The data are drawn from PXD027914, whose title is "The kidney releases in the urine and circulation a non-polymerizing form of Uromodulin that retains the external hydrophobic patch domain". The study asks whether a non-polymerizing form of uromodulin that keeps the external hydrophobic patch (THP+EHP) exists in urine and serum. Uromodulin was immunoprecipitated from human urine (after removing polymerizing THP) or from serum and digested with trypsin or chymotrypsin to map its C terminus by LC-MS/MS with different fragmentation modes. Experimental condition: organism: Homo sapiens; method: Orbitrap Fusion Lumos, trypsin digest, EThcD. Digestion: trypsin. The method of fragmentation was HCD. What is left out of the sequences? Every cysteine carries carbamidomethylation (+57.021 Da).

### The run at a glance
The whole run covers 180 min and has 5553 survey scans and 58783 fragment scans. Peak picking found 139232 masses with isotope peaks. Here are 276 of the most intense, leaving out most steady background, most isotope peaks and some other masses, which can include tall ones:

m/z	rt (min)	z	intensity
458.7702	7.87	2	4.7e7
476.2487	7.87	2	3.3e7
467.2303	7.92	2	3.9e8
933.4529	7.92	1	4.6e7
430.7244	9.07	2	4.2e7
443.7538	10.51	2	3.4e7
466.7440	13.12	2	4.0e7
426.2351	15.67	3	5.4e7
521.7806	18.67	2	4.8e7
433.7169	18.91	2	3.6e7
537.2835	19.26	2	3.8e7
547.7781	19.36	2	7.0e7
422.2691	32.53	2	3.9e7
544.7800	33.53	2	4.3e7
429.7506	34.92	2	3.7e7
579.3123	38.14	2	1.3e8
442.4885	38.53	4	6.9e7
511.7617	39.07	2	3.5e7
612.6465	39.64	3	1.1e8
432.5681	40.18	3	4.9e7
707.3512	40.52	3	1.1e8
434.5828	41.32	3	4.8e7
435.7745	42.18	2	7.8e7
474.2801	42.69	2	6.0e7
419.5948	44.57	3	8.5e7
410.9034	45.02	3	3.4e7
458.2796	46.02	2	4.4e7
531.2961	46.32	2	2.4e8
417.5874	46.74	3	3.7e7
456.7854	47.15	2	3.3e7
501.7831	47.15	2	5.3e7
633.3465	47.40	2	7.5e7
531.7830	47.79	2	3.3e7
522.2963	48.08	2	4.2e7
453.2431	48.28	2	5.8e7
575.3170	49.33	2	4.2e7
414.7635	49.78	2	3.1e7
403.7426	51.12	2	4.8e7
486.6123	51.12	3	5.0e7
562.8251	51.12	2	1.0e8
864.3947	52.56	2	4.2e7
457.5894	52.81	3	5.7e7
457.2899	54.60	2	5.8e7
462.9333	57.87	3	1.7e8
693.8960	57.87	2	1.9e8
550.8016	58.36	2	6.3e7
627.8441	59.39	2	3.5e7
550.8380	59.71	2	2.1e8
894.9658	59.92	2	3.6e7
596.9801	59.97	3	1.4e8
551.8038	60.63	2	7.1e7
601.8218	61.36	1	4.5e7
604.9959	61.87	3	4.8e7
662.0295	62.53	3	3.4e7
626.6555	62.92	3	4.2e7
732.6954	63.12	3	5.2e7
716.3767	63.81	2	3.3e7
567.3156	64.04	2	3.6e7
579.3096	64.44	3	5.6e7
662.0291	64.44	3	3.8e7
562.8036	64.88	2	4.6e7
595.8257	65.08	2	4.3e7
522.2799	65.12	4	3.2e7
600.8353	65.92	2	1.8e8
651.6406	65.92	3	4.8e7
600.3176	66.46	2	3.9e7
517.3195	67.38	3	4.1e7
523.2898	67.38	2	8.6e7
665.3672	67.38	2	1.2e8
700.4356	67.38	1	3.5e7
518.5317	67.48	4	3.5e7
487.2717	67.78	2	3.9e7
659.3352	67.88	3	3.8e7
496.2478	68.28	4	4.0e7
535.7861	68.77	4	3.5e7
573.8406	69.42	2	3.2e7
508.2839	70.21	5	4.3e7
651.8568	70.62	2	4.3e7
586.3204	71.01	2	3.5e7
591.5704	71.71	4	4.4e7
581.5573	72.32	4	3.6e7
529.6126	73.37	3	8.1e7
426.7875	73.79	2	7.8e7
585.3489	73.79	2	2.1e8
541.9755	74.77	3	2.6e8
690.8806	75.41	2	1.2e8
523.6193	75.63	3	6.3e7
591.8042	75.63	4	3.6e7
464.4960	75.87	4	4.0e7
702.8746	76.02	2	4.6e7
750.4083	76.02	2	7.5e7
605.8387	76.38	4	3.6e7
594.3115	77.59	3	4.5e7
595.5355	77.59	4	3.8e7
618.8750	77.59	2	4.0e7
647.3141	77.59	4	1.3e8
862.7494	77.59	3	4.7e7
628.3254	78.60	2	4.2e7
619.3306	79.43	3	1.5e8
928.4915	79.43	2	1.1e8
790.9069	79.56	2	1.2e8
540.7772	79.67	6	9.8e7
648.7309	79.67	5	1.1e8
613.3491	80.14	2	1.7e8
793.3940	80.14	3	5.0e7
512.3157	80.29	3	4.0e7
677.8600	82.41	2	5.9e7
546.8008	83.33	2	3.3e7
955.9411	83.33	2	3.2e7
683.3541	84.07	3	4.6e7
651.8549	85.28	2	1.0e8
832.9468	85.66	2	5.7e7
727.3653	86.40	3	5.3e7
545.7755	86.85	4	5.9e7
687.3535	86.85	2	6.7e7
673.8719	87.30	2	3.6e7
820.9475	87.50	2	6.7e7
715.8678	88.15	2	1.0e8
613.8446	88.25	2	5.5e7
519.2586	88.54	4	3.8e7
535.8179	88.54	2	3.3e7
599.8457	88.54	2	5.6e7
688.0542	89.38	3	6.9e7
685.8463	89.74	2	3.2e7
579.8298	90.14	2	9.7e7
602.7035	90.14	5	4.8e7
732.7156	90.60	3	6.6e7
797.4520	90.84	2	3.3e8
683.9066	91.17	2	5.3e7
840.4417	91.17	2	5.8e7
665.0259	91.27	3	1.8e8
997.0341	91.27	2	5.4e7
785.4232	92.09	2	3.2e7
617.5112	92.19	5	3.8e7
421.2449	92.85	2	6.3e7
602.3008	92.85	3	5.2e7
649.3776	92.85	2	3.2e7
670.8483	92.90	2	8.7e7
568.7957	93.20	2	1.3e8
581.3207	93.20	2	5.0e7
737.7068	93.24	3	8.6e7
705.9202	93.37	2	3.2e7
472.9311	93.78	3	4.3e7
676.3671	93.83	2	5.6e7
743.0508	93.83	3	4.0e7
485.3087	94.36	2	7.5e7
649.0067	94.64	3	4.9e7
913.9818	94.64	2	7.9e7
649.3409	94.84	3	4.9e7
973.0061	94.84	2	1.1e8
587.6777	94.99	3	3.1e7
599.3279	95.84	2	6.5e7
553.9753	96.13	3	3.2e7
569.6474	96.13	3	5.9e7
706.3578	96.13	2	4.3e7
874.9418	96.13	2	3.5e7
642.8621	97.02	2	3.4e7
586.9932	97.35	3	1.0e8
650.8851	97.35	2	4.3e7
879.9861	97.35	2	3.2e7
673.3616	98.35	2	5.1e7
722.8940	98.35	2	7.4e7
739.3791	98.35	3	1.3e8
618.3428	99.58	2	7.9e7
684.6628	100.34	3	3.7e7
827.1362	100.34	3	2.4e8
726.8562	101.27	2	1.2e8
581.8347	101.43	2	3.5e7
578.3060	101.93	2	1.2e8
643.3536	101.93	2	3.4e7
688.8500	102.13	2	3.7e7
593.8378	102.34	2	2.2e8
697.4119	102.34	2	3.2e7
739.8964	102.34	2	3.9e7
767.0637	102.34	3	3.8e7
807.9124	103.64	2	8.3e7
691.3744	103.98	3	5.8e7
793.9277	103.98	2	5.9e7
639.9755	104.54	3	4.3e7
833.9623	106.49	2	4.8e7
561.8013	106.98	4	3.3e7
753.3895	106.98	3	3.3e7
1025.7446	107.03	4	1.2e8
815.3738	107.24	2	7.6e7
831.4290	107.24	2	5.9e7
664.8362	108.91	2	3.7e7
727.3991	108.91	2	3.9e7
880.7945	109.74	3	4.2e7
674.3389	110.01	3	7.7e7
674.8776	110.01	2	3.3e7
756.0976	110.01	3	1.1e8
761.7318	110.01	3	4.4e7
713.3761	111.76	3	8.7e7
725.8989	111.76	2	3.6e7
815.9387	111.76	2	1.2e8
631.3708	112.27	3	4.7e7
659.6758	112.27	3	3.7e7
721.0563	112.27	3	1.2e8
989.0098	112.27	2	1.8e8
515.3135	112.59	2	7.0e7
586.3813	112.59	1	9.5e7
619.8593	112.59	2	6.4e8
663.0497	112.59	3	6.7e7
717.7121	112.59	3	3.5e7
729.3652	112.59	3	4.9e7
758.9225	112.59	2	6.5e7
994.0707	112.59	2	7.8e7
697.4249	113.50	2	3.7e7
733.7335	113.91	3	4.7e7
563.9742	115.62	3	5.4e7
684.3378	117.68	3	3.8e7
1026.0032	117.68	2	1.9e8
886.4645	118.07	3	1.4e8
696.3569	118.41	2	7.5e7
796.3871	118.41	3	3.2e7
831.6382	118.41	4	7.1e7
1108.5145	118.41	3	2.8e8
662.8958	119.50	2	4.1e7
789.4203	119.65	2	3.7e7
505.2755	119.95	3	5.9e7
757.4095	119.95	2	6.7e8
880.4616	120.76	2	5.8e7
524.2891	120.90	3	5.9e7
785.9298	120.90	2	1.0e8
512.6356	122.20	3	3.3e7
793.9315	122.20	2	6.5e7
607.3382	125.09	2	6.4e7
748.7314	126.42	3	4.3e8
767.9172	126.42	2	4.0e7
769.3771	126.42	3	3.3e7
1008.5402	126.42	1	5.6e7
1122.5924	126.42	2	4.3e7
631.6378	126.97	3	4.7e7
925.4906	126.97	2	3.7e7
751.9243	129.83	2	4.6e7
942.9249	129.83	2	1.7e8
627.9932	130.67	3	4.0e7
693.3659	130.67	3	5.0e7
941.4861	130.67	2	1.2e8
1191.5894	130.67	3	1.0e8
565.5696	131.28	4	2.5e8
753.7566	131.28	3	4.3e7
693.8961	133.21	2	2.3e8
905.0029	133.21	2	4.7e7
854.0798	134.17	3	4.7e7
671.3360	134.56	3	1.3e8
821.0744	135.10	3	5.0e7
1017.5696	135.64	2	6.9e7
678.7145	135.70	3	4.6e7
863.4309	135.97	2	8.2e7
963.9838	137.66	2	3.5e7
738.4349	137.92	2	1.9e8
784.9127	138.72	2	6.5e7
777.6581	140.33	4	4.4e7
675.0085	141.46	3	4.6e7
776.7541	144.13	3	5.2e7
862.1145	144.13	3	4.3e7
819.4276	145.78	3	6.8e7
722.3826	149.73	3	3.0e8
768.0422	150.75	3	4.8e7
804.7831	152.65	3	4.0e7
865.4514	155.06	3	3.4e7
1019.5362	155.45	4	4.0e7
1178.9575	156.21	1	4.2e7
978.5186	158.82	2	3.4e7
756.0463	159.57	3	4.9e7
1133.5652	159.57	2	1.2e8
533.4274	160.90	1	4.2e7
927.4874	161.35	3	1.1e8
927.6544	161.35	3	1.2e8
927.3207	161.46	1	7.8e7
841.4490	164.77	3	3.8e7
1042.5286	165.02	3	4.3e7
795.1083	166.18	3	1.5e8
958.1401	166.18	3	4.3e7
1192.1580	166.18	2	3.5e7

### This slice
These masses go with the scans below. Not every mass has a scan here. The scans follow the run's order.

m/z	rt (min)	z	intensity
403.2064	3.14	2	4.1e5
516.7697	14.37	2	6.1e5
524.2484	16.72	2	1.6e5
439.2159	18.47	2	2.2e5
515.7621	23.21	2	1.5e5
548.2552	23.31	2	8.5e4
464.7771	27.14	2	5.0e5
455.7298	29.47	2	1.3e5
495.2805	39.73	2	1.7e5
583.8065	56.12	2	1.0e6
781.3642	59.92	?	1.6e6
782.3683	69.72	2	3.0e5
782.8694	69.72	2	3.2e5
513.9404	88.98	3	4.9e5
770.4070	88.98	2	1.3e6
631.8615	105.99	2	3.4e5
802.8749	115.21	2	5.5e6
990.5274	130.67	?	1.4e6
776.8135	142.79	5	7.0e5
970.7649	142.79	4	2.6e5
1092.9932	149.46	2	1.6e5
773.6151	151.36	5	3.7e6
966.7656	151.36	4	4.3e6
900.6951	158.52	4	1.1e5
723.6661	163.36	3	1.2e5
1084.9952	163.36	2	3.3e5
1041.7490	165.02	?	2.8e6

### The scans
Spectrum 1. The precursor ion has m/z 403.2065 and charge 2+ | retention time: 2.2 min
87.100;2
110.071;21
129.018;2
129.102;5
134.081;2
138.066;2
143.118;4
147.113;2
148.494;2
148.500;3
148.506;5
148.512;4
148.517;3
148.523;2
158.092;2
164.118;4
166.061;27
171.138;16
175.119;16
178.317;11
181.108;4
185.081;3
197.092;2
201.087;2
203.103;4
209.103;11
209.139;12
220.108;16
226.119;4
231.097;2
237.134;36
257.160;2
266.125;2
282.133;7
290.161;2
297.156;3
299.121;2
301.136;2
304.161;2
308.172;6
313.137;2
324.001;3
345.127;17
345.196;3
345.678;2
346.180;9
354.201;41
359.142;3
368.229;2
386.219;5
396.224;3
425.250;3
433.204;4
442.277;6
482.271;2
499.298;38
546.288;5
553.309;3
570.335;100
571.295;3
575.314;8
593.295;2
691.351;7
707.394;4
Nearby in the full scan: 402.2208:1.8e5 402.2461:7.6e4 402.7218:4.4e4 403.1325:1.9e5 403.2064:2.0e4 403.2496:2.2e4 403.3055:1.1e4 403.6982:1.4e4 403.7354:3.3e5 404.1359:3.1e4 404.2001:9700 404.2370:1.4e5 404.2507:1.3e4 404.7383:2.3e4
Matches:
1) TEAEVTR	low
Labelled peaks:
  158.09 y1-NH3
  175.12 y1
  203.10 a2
  231.10 b2
  575.31 y5
Likely interfering peptide: VHAGPAVR/2 at m/z 403.74, with b2 237.13, b3 308.17, y4 442.28, y5 499.30, y6 570.34, y7 707.39

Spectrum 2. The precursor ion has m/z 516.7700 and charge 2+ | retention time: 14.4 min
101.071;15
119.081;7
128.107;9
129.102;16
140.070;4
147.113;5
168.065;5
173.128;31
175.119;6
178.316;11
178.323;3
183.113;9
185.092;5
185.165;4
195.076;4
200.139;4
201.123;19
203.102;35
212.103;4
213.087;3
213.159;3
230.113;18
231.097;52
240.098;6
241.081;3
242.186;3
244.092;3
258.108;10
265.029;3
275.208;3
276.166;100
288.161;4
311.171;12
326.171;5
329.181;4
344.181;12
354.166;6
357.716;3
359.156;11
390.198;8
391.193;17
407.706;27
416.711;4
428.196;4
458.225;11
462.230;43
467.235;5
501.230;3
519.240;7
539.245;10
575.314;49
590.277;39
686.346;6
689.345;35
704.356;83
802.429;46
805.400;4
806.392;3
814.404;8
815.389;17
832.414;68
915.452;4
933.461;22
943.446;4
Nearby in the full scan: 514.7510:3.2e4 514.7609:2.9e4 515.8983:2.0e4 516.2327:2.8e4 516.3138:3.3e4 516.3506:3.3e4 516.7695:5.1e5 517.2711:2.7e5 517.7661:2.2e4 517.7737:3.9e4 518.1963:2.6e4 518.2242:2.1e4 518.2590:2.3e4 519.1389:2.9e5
Matches:
1) VTQEIADTR	high
Labelled peaks:
  101.07 immonium Q
  173.13 a2
  175.12 y1
  183.11 b2-H2O
  201.12 b2
  212.10 int. TQ-H2O
  230.11 int. TQ
  240.10 int. QE-H2O
  258.11 int. QE
  276.17 y2
  288.16 y5++
  311.17 b3-H2O
  329.18 b3
  359.16 int. TQE
  391.19 y3
  407.71 y7-H2O++
  416.71 y7++
  458.23 b4
  462.23 y4
  467.24 y8++
  575.31 y5
  686.35 y6-H2O
  704.36 y6
  814.40 y7-H2O
  815.39 y7-NH3
  832.41 y7
  915.45 y8-H2O
  933.46 y8

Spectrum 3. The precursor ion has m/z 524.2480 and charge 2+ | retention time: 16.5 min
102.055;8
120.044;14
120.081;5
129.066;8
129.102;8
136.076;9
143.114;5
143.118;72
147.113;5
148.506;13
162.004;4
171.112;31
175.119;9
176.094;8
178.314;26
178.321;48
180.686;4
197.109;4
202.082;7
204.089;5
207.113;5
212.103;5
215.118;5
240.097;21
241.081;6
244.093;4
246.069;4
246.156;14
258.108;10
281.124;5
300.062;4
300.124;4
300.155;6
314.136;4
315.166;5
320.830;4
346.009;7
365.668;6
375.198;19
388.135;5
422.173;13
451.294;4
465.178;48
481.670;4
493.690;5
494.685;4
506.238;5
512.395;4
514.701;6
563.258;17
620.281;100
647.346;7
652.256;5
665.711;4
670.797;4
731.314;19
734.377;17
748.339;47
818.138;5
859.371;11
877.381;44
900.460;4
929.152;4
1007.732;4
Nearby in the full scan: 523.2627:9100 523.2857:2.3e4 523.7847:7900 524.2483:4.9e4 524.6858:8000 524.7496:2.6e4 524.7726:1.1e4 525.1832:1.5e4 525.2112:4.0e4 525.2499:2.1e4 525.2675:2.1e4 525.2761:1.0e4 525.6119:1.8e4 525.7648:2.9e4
Matches:
1) GIEQGGMEAR	high
Labelled peaks:
  102.06 immonium E
  143.12 a2
  171.11 b2
  175.12 y1
  240.10 int. EQ-H2O
  246.16 y2
  258.11 int. EQ
  300.16 b3
  365.67 y7-H2O++
  375.20 y3
  506.24 y4
  563.26 y5
  620.28 y6
  731.31 y7-NH3
  748.34 y7
  859.37 y8-H2O
  877.38 y8

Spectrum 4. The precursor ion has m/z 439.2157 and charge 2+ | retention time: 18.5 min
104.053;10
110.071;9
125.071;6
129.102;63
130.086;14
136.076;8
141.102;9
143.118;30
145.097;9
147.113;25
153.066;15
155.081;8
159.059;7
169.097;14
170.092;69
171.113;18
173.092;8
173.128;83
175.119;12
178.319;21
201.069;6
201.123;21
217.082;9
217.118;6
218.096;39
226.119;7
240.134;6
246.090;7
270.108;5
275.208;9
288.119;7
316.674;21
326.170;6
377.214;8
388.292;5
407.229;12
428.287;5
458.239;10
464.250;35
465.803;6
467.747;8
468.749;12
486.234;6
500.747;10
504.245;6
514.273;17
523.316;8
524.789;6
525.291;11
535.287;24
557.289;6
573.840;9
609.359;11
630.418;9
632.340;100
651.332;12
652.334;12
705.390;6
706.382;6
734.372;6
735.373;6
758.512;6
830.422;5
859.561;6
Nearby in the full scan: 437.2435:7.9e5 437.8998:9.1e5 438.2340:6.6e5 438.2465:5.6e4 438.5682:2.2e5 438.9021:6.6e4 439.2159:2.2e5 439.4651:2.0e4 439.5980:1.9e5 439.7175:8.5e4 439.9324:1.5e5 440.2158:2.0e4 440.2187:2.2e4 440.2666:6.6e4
Matches:
1) NMPAGPYK	high
Labelled peaks:
  104.05 immonium M
  129.10 y1-H2O
  130.09 y1-NH3
  136.08 immonium Y
  147.11 y1
  218.10 a2
  226.12 int. PAG
  246.09 b2
  316.67 y6++
  407.23 y3
  464.25 y4
  486.23 int. PAGPY
  535.29 y5
  632.34 y6
Likely interfering peptide: VATDATKLEIKK/3 at m/z 439.60, with b2 171.11, y2 275.21, y3 388.29, y5 630.42, y6 758.51, y7 859.56

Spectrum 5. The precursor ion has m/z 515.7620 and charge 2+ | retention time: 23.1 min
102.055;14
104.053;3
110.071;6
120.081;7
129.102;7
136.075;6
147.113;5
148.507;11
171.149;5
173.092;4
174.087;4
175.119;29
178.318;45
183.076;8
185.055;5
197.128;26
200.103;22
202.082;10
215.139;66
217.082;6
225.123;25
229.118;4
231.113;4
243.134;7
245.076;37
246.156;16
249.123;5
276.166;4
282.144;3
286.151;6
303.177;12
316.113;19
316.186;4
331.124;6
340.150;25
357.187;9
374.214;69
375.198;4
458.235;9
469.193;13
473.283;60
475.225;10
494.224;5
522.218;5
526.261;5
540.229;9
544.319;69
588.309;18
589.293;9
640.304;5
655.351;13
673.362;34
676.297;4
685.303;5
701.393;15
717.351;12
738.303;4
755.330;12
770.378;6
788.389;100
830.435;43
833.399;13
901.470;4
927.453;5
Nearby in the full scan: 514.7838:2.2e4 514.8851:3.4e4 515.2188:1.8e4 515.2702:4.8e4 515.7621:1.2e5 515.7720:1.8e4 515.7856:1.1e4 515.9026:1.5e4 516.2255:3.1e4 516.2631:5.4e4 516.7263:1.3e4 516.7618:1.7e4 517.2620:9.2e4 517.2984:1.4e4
Matches:
1) ELDEAVAQR	high
Labelled peaks:
  102.06 a1
  175.12 y1
  200.10 int. AQ
  215.14 a2
  217.08 int. DE-CO
  225.12 b2-H2O
  229.12 int. LD
  243.13 b2
  245.08 int. DE
  286.15 y2-NH3
  303.18 y2
  316.11 int. DEA
  340.15 b3-H2O
  357.19 y3-NH3
  374.21 y3
  469.19 b4-H2O
  473.28 y4
  540.23 b5-H2O
  544.32 y5
  655.35 y6-H2O
  673.36 y6
  770.38 y7-H2O
  788.39 y7
  901.47 y8

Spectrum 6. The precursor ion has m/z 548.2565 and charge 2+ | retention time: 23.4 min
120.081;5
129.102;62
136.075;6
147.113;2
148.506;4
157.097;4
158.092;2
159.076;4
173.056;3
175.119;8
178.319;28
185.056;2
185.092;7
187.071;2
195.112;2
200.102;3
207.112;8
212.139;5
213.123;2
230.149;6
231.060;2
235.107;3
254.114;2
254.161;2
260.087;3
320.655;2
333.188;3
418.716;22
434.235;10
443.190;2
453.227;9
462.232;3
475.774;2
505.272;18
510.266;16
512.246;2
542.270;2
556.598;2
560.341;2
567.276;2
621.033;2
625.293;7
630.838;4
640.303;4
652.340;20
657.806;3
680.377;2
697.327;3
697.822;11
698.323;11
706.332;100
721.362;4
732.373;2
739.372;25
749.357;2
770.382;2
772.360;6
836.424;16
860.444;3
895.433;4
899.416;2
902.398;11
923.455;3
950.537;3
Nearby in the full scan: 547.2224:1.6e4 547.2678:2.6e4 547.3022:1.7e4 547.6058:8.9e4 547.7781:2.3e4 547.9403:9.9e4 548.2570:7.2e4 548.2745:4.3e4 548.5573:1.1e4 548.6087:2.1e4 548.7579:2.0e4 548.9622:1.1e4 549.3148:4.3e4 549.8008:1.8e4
Matches:
1) GDSPSFATSAR	high
Labelled peaks:
  120.08 immonium F
  158.09 y1-NH3
  173.06 b2
  175.12 y1
  260.09 b3
  333.19 y3
  418.72 y8++
  434.24 y4
  453.23 y9-H2O++
  462.23 y9++
  505.27 y5
  652.34 y6
  721.36 y7-H2O
  739.37 y7
  836.42 y8
  923.46 y9

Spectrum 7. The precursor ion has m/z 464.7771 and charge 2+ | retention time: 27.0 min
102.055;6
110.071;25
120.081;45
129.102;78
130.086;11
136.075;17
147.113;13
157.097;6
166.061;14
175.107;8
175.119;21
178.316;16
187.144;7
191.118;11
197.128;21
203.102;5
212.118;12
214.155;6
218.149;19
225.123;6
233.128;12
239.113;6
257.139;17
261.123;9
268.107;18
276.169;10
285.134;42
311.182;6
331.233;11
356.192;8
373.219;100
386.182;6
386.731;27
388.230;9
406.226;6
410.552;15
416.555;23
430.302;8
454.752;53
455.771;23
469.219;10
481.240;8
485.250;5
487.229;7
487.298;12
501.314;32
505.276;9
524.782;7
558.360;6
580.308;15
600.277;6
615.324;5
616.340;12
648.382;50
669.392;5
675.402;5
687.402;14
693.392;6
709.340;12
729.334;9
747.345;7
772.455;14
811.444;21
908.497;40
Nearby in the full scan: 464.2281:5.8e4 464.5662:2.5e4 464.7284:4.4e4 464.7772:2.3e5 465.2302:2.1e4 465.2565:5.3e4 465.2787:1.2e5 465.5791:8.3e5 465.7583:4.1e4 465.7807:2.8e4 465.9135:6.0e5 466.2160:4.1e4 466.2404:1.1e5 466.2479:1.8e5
Matches:
1) QIQVEALK	medium
Labelled peaks:
  102.06 immonium E
  129.10 y1-H2O
  130.09 y1-NH3
  147.11 y1
  214.16 a2
  225.12 b2-NH3
  331.23 y3
  455.77 precursor-H2O++
  580.31 b5-H2O
  669.39 y6-H2O
  687.40 y6
Likely interfering peptide: FHTTPYFKPTR/3 at m/z 465.58, with y1 175.12, y2 276.17, b2 285.13, y3 373.22, b3 386.18, b4 487.23, y4 501.31, y5 648.38, b6 747.35, y6 811.44, y7 908.50

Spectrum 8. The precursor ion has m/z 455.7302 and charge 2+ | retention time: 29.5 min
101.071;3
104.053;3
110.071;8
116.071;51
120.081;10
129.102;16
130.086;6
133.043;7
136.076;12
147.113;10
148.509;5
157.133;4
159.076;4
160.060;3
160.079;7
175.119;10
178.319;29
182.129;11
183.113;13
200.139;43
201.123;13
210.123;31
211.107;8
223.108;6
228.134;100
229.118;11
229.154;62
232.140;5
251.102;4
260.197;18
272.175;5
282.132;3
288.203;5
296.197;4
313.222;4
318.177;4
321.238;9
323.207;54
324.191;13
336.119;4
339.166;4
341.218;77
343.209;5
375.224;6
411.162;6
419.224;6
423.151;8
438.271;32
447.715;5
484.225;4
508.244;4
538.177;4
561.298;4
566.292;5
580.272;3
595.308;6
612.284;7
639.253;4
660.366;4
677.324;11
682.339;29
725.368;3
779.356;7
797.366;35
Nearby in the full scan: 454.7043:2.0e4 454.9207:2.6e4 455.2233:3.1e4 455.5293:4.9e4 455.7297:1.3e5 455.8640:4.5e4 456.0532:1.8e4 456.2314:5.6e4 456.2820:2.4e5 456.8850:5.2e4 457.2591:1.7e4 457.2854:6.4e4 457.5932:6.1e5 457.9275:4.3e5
Matches:
1) IDSGYDLK	fairly high
Labelled peaks:
  129.10 y1-H2O
  130.09 y1-NH3
  136.08 immonium Y
  147.11 y1
  201.12 a2
  211.11 b2-H2O
  229.12 b2
  260.20 y2
  375.22 y3
  595.31 y5
  682.34 y6
  779.36 y7-H2O
  797.37 y7
Likely interfering peptide: DAHSPMCFTNGK/3 at m/z 455.53, with y3 318.18, b4 411.16, y4 419.22, y5 566.29, b6 639.25

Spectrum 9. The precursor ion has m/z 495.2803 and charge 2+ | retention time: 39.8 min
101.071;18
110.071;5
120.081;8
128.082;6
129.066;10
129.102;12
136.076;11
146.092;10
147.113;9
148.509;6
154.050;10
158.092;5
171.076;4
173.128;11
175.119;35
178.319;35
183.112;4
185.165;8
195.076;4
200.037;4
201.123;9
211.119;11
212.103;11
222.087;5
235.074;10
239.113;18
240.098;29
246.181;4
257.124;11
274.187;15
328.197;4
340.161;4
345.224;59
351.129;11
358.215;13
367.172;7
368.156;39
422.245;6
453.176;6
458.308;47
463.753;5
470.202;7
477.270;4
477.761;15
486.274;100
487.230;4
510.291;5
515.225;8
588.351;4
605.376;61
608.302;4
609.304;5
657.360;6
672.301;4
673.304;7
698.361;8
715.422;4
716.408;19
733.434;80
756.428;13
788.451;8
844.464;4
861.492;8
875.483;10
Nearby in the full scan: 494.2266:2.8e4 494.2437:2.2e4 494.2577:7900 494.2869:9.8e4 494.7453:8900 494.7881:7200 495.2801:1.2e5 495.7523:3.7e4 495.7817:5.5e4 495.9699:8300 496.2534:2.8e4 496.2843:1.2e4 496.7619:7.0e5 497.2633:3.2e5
Matches:
1) QQQFLAVR	high
Labelled peaks:
  101.07 a1
  120.08 immonium F
  158.09 y1-NH3
  175.12 y1
  239.11 b2-H2O
  240.10 b2-NH3
  257.12 b2
  274.19 y2
  328.20 y3-NH3
  345.22 y3
  367.17 b3-H2O
  368.16 b3-NH3
  458.31 y4
  486.27 precursor-H2O++
  515.23 b4-NH3
  588.35 y5-NH3
  605.38 y5
  698.36 b6-H2O
  716.41 y6-NH3
  733.43 y6
  844.46 y7-NH3
  861.49 y7

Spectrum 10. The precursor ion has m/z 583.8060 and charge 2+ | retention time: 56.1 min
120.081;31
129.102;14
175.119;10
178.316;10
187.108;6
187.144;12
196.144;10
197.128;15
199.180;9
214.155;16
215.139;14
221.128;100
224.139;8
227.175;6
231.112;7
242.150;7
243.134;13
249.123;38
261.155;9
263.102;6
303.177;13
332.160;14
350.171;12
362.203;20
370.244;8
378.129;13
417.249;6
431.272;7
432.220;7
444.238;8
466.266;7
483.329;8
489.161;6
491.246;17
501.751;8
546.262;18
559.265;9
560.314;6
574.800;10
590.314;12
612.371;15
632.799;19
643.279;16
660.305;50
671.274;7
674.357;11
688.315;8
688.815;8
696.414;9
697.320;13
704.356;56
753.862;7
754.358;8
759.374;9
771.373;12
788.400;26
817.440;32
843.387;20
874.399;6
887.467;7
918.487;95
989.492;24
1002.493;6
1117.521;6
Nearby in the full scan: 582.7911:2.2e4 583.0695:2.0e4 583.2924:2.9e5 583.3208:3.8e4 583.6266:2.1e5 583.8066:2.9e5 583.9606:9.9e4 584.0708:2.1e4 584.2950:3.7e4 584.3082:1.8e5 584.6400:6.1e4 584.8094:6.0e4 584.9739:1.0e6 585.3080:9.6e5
Matches:
1) TFTINVETGGK	high
Labelled peaks:
  120.08 immonium F
  129.10 y1-H2O
  187.11 y2-NH3
  187.14 int. TI-CO
  197.13 int. TI-H2O
  215.14 int. TI
  221.13 a2
  231.11 b2-H2O
  249.12 b2
  261.16 y3
  332.16 b3-H2O
  350.17 b3
  362.20 y4
  491.25 y5
  574.80 precursor-H2O++
  590.31 y6
  704.36 y7
  817.44 y8
  918.49 y9
  1002.49 b10-H2O

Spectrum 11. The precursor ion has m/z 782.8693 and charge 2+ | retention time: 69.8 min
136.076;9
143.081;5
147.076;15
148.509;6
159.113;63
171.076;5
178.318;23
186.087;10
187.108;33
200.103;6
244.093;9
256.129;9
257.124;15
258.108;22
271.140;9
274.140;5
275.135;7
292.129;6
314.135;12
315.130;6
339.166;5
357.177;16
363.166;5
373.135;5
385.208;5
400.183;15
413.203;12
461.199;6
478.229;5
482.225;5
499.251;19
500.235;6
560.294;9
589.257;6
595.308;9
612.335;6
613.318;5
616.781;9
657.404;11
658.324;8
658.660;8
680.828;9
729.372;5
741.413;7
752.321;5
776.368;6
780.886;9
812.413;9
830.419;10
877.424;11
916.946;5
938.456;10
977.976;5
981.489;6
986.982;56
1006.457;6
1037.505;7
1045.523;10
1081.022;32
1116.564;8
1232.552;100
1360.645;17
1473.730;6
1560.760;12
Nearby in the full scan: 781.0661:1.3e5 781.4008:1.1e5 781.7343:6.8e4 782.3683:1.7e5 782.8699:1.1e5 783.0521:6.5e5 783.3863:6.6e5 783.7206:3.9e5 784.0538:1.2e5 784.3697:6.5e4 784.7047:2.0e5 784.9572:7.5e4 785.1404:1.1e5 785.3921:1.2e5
Matches:
1) AAQEVIEAYQADQQ isolated at M+1	high
Labelled peaks:
  136.08 immonium Y
  143.08 b2
  147.08 y1
  257.12 y2-H2O
  258.11 y2-NH3
  271.14 b3
  275.14 y2
  373.14 y3-NH3
  400.18 b4
  461.20 y4
  482.23 b5-NH3
  499.25 b5
  589.26 y5
  595.31 b6-NH3
  612.34 b6
  752.32 y6
  812.41 b8

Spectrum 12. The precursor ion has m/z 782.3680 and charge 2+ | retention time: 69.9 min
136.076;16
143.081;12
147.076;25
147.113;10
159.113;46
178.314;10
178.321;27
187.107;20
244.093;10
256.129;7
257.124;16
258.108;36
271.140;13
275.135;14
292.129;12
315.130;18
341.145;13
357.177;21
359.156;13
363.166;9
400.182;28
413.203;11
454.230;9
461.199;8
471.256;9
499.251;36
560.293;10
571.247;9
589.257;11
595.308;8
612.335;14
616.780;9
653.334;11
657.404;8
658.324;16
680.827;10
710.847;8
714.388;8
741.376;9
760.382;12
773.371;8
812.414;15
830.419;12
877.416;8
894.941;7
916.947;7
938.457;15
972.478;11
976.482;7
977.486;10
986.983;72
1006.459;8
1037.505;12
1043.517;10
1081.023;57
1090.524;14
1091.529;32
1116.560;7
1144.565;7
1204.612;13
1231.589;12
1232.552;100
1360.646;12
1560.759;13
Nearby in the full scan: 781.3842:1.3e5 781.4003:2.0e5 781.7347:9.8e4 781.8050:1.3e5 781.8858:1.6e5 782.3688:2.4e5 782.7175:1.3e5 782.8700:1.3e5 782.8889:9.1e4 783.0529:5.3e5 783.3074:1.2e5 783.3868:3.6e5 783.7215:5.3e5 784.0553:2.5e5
Matches:
1) AAQEVIEAYQADQQ	high
Labelled peaks:
  136.08 immonium Y
  143.08 b2
  147.08 y1
  257.12 y2-H2O
  258.11 y2-NH3
  271.14 b3
  275.14 y2
  315.13 int. QAD
  357.18 int. QEV
  363.17 int. AYQ
  400.18 b4
  461.20 y4
  471.26 a5
  499.25 b5
  571.25 y5-H2O
  589.26 y5
  595.31 b6-NH3
  612.34 b6
  741.38 b7
  812.41 b8

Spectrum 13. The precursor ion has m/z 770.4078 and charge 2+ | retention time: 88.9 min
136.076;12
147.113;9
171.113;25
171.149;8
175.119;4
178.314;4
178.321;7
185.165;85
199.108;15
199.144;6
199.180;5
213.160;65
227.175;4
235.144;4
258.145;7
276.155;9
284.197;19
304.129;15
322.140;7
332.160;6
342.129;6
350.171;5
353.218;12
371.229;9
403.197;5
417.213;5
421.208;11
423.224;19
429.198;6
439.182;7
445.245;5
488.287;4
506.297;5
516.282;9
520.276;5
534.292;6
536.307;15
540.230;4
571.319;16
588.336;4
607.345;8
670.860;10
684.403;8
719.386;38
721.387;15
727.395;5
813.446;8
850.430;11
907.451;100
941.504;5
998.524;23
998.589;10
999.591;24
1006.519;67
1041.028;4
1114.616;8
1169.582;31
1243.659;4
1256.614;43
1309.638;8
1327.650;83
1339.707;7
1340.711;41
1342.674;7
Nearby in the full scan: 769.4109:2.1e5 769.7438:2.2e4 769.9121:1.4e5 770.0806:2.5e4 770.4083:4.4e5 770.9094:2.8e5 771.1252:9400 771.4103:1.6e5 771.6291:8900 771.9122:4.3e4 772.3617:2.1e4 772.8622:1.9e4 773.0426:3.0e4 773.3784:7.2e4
Matches:
1) VIASYVGENALFEK	high
Labelled peaks:
  136.08 immonium Y
  147.11 y1
  185.17 a2
  213.16 b2
  258.15 y2-H2O
  276.16 y2
  284.20 b3
  304.13 int. ASY-H2O
  322.14 int. ASY
  332.16 int. SYV-H2O
  350.17 int. SYV
  353.22 b4-H2O
  371.23 b4
  421.21 int. ASYV
  423.22 y3
  506.30 a5
  516.28 b5-H2O
  534.29 b5
  536.31 y4
  607.35 y5
  721.39 y6
  850.43 y7
  907.45 y8
  1006.52 y9
  1169.58 y10
  1256.61 y11
  1309.64 y12-H2O
  1327.65 y12
Likely interfering peptide: TPPEDPSIIQAIEK/2 at m/z 769.41, with b2 199.11, b5 540.23, y5 588.34, y9 998.59, y12 1339.71

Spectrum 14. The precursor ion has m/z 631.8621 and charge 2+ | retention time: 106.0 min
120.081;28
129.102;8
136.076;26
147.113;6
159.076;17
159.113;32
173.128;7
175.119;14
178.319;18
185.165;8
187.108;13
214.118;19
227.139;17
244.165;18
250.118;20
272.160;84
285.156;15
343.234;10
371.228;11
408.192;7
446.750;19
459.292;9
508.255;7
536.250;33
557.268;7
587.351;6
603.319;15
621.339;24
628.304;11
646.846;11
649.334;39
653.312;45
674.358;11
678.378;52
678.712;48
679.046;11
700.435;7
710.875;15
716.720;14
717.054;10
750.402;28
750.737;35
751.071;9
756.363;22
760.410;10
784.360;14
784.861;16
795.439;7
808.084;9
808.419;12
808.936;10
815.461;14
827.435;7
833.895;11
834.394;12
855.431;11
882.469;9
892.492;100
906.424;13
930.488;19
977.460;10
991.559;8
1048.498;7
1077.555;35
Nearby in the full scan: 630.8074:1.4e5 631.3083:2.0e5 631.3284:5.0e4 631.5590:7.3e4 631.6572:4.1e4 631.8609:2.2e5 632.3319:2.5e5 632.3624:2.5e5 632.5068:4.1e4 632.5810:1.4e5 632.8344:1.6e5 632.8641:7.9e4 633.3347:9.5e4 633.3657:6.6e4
Matches:
1) SALVPYFAGIPK	high
Labelled peaks:
  120.08 immonium F
  129.10 y1-H2O
  136.08 immonium Y
  147.11 y1
  159.08 b2
  227.14 y2-NH3
  244.17 y2
  272.16 b3
  343.23 a4
  371.23 b4
  408.19 int. PYF
  446.75 y8++
  536.25 int. PYFAG
  649.33 int. PYFAGI
  795.44 y7
  892.49 y8
  991.56 y9
Likely interfering peptide: SVFDDLQAQLK/2 at m/z 632.33, with b2 187.11, y4 459.29, y5 587.35, y6 700.44, y7 815.46, y8 930.49, y9 1077.56

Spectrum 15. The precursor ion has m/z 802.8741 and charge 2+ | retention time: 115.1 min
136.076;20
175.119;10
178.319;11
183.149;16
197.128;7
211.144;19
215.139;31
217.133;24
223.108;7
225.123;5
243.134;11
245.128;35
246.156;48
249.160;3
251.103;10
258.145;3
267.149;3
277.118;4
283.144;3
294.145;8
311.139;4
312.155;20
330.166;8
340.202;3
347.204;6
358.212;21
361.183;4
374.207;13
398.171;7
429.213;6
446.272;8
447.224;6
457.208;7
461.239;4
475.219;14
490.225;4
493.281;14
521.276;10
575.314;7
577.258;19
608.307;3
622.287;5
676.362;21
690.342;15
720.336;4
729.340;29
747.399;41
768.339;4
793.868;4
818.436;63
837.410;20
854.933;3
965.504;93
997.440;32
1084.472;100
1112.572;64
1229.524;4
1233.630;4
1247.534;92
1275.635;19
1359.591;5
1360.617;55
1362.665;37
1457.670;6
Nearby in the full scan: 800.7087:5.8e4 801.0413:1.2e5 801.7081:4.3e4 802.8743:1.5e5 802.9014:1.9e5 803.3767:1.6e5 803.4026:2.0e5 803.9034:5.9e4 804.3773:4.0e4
Matches:
1) FPLYSCFLSEDAR	high
Labelled peaks:
  136.08 immonium Y
  175.12 y1
  183.15 int. PL-CO
  211.14 int. PL
  217.13 a2
  223.11 int. YS-CO
  245.13 b2
  246.16 y2
  251.10 int. YS
  340.20 b3-H2O
  358.21 b3
  361.18 y3
  374.21 int. PLY
  461.24 int. PLYS
  490.23 y4
  493.28 a4
  521.28 b4
  577.26 y5
  608.31 b5
  690.34 y6
  720.34 y12-H2O++
  729.34 y12++
  768.34 b6
  793.87 precursor-H2O++
  837.41 y7
  997.44 y8
  1084.47 y9
  1229.52 y10-H2O
  1247.53 y10
  1359.59 b11
  1360.62 y11
  1457.67 y12
Likely interfering peptide: EISYFFAATEVTAR/2 at m/z 802.90, with b2 243.13, b3 330.17, y3 347.20, y4 446.27, y5 575.31, y6 676.36, y7 747.40, y8 818.44, y9 965.50, y10 1112.57, y11 1275.64, y12 1362.67

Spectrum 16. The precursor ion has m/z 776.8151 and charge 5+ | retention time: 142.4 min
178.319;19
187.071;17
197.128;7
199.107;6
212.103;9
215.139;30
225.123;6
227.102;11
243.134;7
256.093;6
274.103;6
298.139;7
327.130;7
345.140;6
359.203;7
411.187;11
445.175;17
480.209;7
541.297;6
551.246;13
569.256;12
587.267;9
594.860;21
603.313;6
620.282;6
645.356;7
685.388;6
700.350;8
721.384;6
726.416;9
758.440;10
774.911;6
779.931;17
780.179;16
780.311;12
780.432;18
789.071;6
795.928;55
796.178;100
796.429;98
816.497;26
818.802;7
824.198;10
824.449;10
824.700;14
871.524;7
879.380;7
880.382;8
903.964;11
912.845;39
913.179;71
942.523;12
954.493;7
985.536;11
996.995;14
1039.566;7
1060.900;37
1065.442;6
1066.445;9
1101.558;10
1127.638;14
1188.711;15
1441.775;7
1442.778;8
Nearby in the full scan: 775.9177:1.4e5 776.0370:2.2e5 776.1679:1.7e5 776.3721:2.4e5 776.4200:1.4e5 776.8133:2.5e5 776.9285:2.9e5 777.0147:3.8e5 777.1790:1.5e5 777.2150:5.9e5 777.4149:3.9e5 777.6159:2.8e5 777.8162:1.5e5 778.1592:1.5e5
Matches:
1) EIGESALPEAM(+15.99)PWDTIRPAIKPASDPFKPFLAQLK	low
Labelled peaks:
  215.14 a2
  225.12 b2-H2O
  243.13 b2
  256.09 int. GES-H2O
  274.10 int. GES
  298.14 int. PEA
  345.14 int. GESA
  411.19 b4-H2O
  445.18 int. PEAM(+15.99)
  569.26 b6-H2O
  587.27 b6
  594.86 y10++
  700.35 b7
  779.93 y14++
  780.43 y14++ isotope
  816.50 y7
  912.85 y24+++
  913.18 y24+++ isotope
  985.54 y26+++
  1060.90 y28+++
  1188.71 y10

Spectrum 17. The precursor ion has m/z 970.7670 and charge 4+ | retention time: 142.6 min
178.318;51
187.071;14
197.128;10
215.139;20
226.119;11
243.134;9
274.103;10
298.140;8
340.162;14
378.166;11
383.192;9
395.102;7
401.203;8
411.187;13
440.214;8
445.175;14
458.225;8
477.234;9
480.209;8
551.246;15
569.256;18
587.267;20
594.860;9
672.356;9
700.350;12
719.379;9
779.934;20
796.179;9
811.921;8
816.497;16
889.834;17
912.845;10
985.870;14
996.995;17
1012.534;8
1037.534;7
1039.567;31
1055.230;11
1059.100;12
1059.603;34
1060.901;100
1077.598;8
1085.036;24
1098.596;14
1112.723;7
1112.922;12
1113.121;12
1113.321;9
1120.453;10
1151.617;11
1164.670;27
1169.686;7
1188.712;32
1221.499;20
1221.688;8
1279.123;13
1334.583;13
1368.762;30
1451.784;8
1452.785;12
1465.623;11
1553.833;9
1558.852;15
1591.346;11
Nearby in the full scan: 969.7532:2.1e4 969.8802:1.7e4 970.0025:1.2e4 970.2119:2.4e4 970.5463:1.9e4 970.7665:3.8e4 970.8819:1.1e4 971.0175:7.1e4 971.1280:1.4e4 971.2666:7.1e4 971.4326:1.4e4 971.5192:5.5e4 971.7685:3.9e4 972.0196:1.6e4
Matches:
1) EIGESALPEAM(+15.99)PWDTIRPAIKPASDPFKPFLAQLK	low
Labelled peaks:
  215.14 a2
  243.13 b2
  274.10 int. GES
  298.14 int. PEA
  401.20 int. ESAL
  411.19 b4-H2O
  445.18 int. PEAM(+15.99)
  569.26 b6-H2O
  587.27 b6
  594.86 y10++
  672.36 a7
  700.35 b7
  779.93 y14++
  816.50 y7
  912.85 y24+++
  1060.90 y28+++
  1098.60 y29+++
  1169.69 y21++
  1188.71 y10
  1368.76 y24++
  1558.85 y14

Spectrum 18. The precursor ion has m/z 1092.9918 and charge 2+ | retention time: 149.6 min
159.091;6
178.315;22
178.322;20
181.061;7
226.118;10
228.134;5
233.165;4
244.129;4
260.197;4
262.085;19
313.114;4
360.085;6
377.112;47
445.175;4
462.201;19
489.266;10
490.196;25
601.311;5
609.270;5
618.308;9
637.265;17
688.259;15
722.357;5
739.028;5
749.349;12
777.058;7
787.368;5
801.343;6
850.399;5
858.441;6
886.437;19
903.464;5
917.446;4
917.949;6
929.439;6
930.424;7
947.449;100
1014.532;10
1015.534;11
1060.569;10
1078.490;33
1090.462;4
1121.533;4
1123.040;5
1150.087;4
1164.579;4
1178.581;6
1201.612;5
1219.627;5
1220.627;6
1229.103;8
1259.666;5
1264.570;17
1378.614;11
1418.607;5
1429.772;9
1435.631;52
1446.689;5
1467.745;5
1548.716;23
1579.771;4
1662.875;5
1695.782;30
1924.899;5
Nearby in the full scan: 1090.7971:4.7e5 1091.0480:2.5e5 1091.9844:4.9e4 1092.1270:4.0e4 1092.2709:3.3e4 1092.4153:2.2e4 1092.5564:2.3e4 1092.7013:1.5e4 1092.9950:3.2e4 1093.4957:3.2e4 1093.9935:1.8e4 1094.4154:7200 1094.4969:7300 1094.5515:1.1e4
Matches:
1) NM(+15.99)DIFLGNWMPTMENDIK	high
Labelled peaks:
  159.09 immonium W
  260.20 y2
  262.09 b2
  313.11 b3-CH4SO
  360.09 b3-NH3
  377.11 b3
  462.20 a4
  489.27 y4
  490.20 b4
  609.27 a5
  618.31 y5
  637.27 b5
  688.26 int. PTMEND
  749.35 y6
  850.40 y7
  929.44 y8-H2O
  930.42 y8-NH3
  947.45 y8
  1078.49 y9
  1090.46 b9-NH3
  1264.57 y10
  1378.61 y11
  1435.63 y12
  1548.72 y13
  1695.78 y14

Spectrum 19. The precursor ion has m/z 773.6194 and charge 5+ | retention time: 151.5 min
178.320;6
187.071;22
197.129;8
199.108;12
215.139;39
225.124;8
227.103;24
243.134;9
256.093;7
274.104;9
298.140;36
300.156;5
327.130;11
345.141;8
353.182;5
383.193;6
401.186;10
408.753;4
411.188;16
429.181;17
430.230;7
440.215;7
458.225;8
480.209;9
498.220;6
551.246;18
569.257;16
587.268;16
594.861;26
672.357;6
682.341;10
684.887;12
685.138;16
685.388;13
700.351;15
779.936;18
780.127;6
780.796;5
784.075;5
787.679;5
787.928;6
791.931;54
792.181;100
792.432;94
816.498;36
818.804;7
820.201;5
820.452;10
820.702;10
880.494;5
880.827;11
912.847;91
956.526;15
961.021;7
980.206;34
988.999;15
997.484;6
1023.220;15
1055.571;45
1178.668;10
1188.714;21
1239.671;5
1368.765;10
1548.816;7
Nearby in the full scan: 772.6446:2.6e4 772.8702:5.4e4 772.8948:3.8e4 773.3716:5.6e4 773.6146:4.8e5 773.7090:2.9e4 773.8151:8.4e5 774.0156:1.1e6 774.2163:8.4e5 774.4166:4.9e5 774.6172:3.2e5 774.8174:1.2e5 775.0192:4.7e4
Matches:
1) EIGESALPEAMPWDTIRPAIKPASDPFKPFLAQLK	fairly high
Labelled peaks:
  187.07 int. GE
  199.11 int. PE-CO
  215.14 a2
  225.12 b2-H2O
  227.10 int. PE
  243.13 b2
  256.09 int. GES-H2O
  274.10 int. GES
  298.14 int. PEA
  300.16 b3
  345.14 int. GESA
  408.75 y7++
  411.19 b4-H2O
  429.18 int. PEAM
  498.22 b5-H2O
  569.26 b6-H2O
  587.27 b6
  594.86 y10++
  672.36 a7
  682.34 b7-H2O
  700.35 b7
  779.94 y14++
  780.13 y21+++
  816.50 y7
  880.49 y23+++
  880.83 y23+++ isotope
  912.85 y24+++
  956.53 y25+++
  980.21 y26+++
  997.48 b10
  1023.22 y27+++
  1055.57 y28+++
  1188.71 y10
  1368.77 y24++

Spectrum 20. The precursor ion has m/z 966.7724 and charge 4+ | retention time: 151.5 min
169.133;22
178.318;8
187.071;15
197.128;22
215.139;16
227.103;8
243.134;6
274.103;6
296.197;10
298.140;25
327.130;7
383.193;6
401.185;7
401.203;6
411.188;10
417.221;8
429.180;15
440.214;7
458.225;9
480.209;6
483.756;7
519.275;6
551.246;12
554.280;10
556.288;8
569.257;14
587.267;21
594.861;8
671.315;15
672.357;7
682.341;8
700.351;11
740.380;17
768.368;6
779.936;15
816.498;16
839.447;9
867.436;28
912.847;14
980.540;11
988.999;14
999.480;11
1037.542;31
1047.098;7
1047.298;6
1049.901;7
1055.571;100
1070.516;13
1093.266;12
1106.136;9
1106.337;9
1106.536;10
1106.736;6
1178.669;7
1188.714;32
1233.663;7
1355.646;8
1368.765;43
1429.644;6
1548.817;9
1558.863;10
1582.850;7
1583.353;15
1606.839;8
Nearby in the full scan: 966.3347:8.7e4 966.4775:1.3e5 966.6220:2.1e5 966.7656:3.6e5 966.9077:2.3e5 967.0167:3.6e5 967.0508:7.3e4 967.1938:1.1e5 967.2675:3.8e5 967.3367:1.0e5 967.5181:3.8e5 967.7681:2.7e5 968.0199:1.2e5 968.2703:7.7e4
The same neutral mass as scan 19, in a different charge state and at about the same time. The peaks in common include that scan's b7, y7, y10, y10++, y14++, y24++, y24+++ and y28+++.
Matches:
1) EIGESALPEAMPWDTIRPAIKPASDPFKPFLAQLK	low
Labelled peaks:
  187.07 int. GE
  215.14 a2
  227.10 int. PE
  243.13 b2
  274.10 int. GES
  298.14 int. PEA
  401.20 int. ESAL
  411.19 b4-H2O
  429.18 int. PEAM
  569.26 b6-H2O
  587.27 b6
  594.86 y10++
  672.36 a7
  682.34 b7-H2O
  700.35 b7
  779.94 y14++
  816.50 y7
  912.85 y24+++
  1055.57 y28+++
  1093.27 y29+++
  1188.71 y10
  1368.77 y24++
  1558.86 y14
  1582.85 y28++
  1583.35 y28++ isotope

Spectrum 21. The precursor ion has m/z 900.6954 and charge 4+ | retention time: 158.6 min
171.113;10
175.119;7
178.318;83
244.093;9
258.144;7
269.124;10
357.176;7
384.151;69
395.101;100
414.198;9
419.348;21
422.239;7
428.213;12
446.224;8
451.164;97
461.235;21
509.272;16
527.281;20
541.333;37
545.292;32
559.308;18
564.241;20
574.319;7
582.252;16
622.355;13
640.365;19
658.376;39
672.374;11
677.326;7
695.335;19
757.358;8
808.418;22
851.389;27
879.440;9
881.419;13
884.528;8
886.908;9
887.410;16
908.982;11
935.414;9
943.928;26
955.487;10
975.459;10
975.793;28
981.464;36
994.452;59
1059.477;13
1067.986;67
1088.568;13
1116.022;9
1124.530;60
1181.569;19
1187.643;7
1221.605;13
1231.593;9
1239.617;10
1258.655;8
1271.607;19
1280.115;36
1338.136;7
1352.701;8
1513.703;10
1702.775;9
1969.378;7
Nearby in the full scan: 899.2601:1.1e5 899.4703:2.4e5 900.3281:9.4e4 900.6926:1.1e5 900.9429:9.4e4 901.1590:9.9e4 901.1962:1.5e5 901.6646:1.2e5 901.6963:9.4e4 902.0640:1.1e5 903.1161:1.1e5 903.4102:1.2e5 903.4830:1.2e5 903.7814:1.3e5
Matches:
1) VASSSLIPGNDPTLLFTNAGMNQFKDCFLGQEK	high
Labelled peaks:
  171.11 b2
  258.14 b3
  269.12 int. PGN
  384.15 int. PGND
  414.20 b5-H2O
  428.21 int. LGQE
  461.24 y4
  527.28 b6-H2O
  545.29 b6
  574.32 y5
  582.25 int. PGNDPT
  640.37 b7-H2O
  658.38 b7
  757.36 y12++
  851.39 y14++
  881.42 y7
  886.91 y15++
  887.41 y15++ isotope
  935.41 y16-NH3++
  943.93 y16++
  981.46 y26+++
  994.45 y17++
  1059.48 y18-NH3++
  1067.99 y18++
  1116.02 y19-NH3++
  1124.53 y9
  1221.61 b13-H2O
  1231.59 y21++
  1239.62 b13
  1271.61 y10
  1280.12 y22++
  1352.70 b14
  1513.70 y12

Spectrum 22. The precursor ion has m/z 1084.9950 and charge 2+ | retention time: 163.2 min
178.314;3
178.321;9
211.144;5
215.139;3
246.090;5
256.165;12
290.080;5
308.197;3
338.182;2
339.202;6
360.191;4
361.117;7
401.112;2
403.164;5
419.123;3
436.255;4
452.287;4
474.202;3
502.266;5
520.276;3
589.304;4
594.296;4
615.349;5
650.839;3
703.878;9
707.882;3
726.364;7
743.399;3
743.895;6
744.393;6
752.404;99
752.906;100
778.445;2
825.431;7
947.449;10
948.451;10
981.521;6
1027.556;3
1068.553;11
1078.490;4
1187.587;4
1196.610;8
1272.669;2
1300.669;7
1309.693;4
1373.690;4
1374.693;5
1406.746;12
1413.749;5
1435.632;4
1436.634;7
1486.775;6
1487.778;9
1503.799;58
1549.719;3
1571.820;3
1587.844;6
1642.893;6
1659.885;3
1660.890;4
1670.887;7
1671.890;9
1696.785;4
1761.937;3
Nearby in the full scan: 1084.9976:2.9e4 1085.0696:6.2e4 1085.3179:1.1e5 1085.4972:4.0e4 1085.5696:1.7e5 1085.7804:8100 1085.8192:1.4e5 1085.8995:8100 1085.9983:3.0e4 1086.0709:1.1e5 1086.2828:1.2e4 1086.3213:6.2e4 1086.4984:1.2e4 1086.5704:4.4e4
Against scan 18, this peptide measures about 15.99 Da lighter. Shared peaks include that scan's y8, y9 and y12. Moved by the same mass: that scan's b2 to 246.09, b3 to 361.12, b4 to 474.20.
Matches:
1) NMDIFLGNWMPTMENDIK	fairly high
Labelled peaks:
  246.09 b2
  361.12 b3
  474.20 b4
  947.45 y8
  948.45 y8 isotope
  1078.49 y9
  1435.63 y12

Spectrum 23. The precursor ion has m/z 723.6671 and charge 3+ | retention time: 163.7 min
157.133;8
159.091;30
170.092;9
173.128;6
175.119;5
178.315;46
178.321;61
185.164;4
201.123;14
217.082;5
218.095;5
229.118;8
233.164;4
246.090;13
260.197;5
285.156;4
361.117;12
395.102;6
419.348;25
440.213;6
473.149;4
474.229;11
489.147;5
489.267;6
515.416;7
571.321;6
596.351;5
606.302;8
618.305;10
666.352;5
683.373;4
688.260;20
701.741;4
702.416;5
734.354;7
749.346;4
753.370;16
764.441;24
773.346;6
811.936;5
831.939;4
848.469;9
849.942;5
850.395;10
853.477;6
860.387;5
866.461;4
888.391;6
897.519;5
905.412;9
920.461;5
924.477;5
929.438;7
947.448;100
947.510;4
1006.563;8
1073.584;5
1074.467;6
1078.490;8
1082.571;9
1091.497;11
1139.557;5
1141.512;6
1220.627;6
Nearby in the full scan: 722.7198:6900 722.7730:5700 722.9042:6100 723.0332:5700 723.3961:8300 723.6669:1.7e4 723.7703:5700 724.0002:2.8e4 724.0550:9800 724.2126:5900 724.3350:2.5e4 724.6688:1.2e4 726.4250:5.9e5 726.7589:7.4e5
The same neutral mass as scan 22, in a different charge state and at about the same time. Shared peaks include that scan's b2, b3, y8 and y9.
Matches:
1) NMDIFLGNWMPTMENDIK	high
Labelled peaks:
  159.09 immonium W
  218.10 a2
  246.09 b2
  260.20 y2
  285.16 int. LGN
  361.12 b3
  474.23 y8++
  489.27 y4
  618.31 y5
  688.26 int. PTMEND
  734.35 b6
  749.35 y6
  850.40 y7
  888.39 b8-NH3
  905.41 b8
  929.44 y8-H2O
  947.45 y8
  1074.47 b9-NH3
  1078.49 y9
  1091.50 b9

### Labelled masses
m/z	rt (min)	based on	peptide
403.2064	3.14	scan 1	TEAEVTR (uncertain)
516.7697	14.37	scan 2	VTQEIADTR
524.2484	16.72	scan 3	GIEQGGMEAR
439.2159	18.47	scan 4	NMPAGPYK
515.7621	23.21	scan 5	ELDEAVAQR
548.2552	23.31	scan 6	GDSPSFATSAR
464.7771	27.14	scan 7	QIQVEALK (uncertain)
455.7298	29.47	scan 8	IDSGYDLK
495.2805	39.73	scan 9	QQQFLAVR
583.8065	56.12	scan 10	TFTINVETGGK
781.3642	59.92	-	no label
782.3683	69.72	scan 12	AAQEVIEAYQADQQ
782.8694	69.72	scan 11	AAQEVIEAYQADQQ isolated at M+1
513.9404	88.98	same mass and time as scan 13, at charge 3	VIASYVGENALFEK
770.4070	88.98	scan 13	VIASYVGENALFEK
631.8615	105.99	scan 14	SALVPYFAGIPK
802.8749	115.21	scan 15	FPLYSCFLSEDAR
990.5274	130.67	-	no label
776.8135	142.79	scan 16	EIGESALPEAM(+15.99)PWDTIRPAIKPASDPFKPFLAQLK (uncertain)
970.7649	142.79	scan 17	EIGESALPEAM(+15.99)PWDTIRPAIKPASDPFKPFLAQLK (uncertain)
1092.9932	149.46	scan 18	NM(+15.99)DIFLGNWMPTMENDIK
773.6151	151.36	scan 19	EIGESALPEAMPWDTIRPAIKPASDPFKPFLAQLK
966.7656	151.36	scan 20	EIGESALPEAMPWDTIRPAIKPASDPFKPFLAQLK (uncertain)
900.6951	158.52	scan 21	VASSSLIPGNDPTLLFTNAGMNQFKDCFLGQEK
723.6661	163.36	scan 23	NMDIFLGNWMPTMENDIK
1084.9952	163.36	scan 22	NMDIFLGNWMPTMENDIK
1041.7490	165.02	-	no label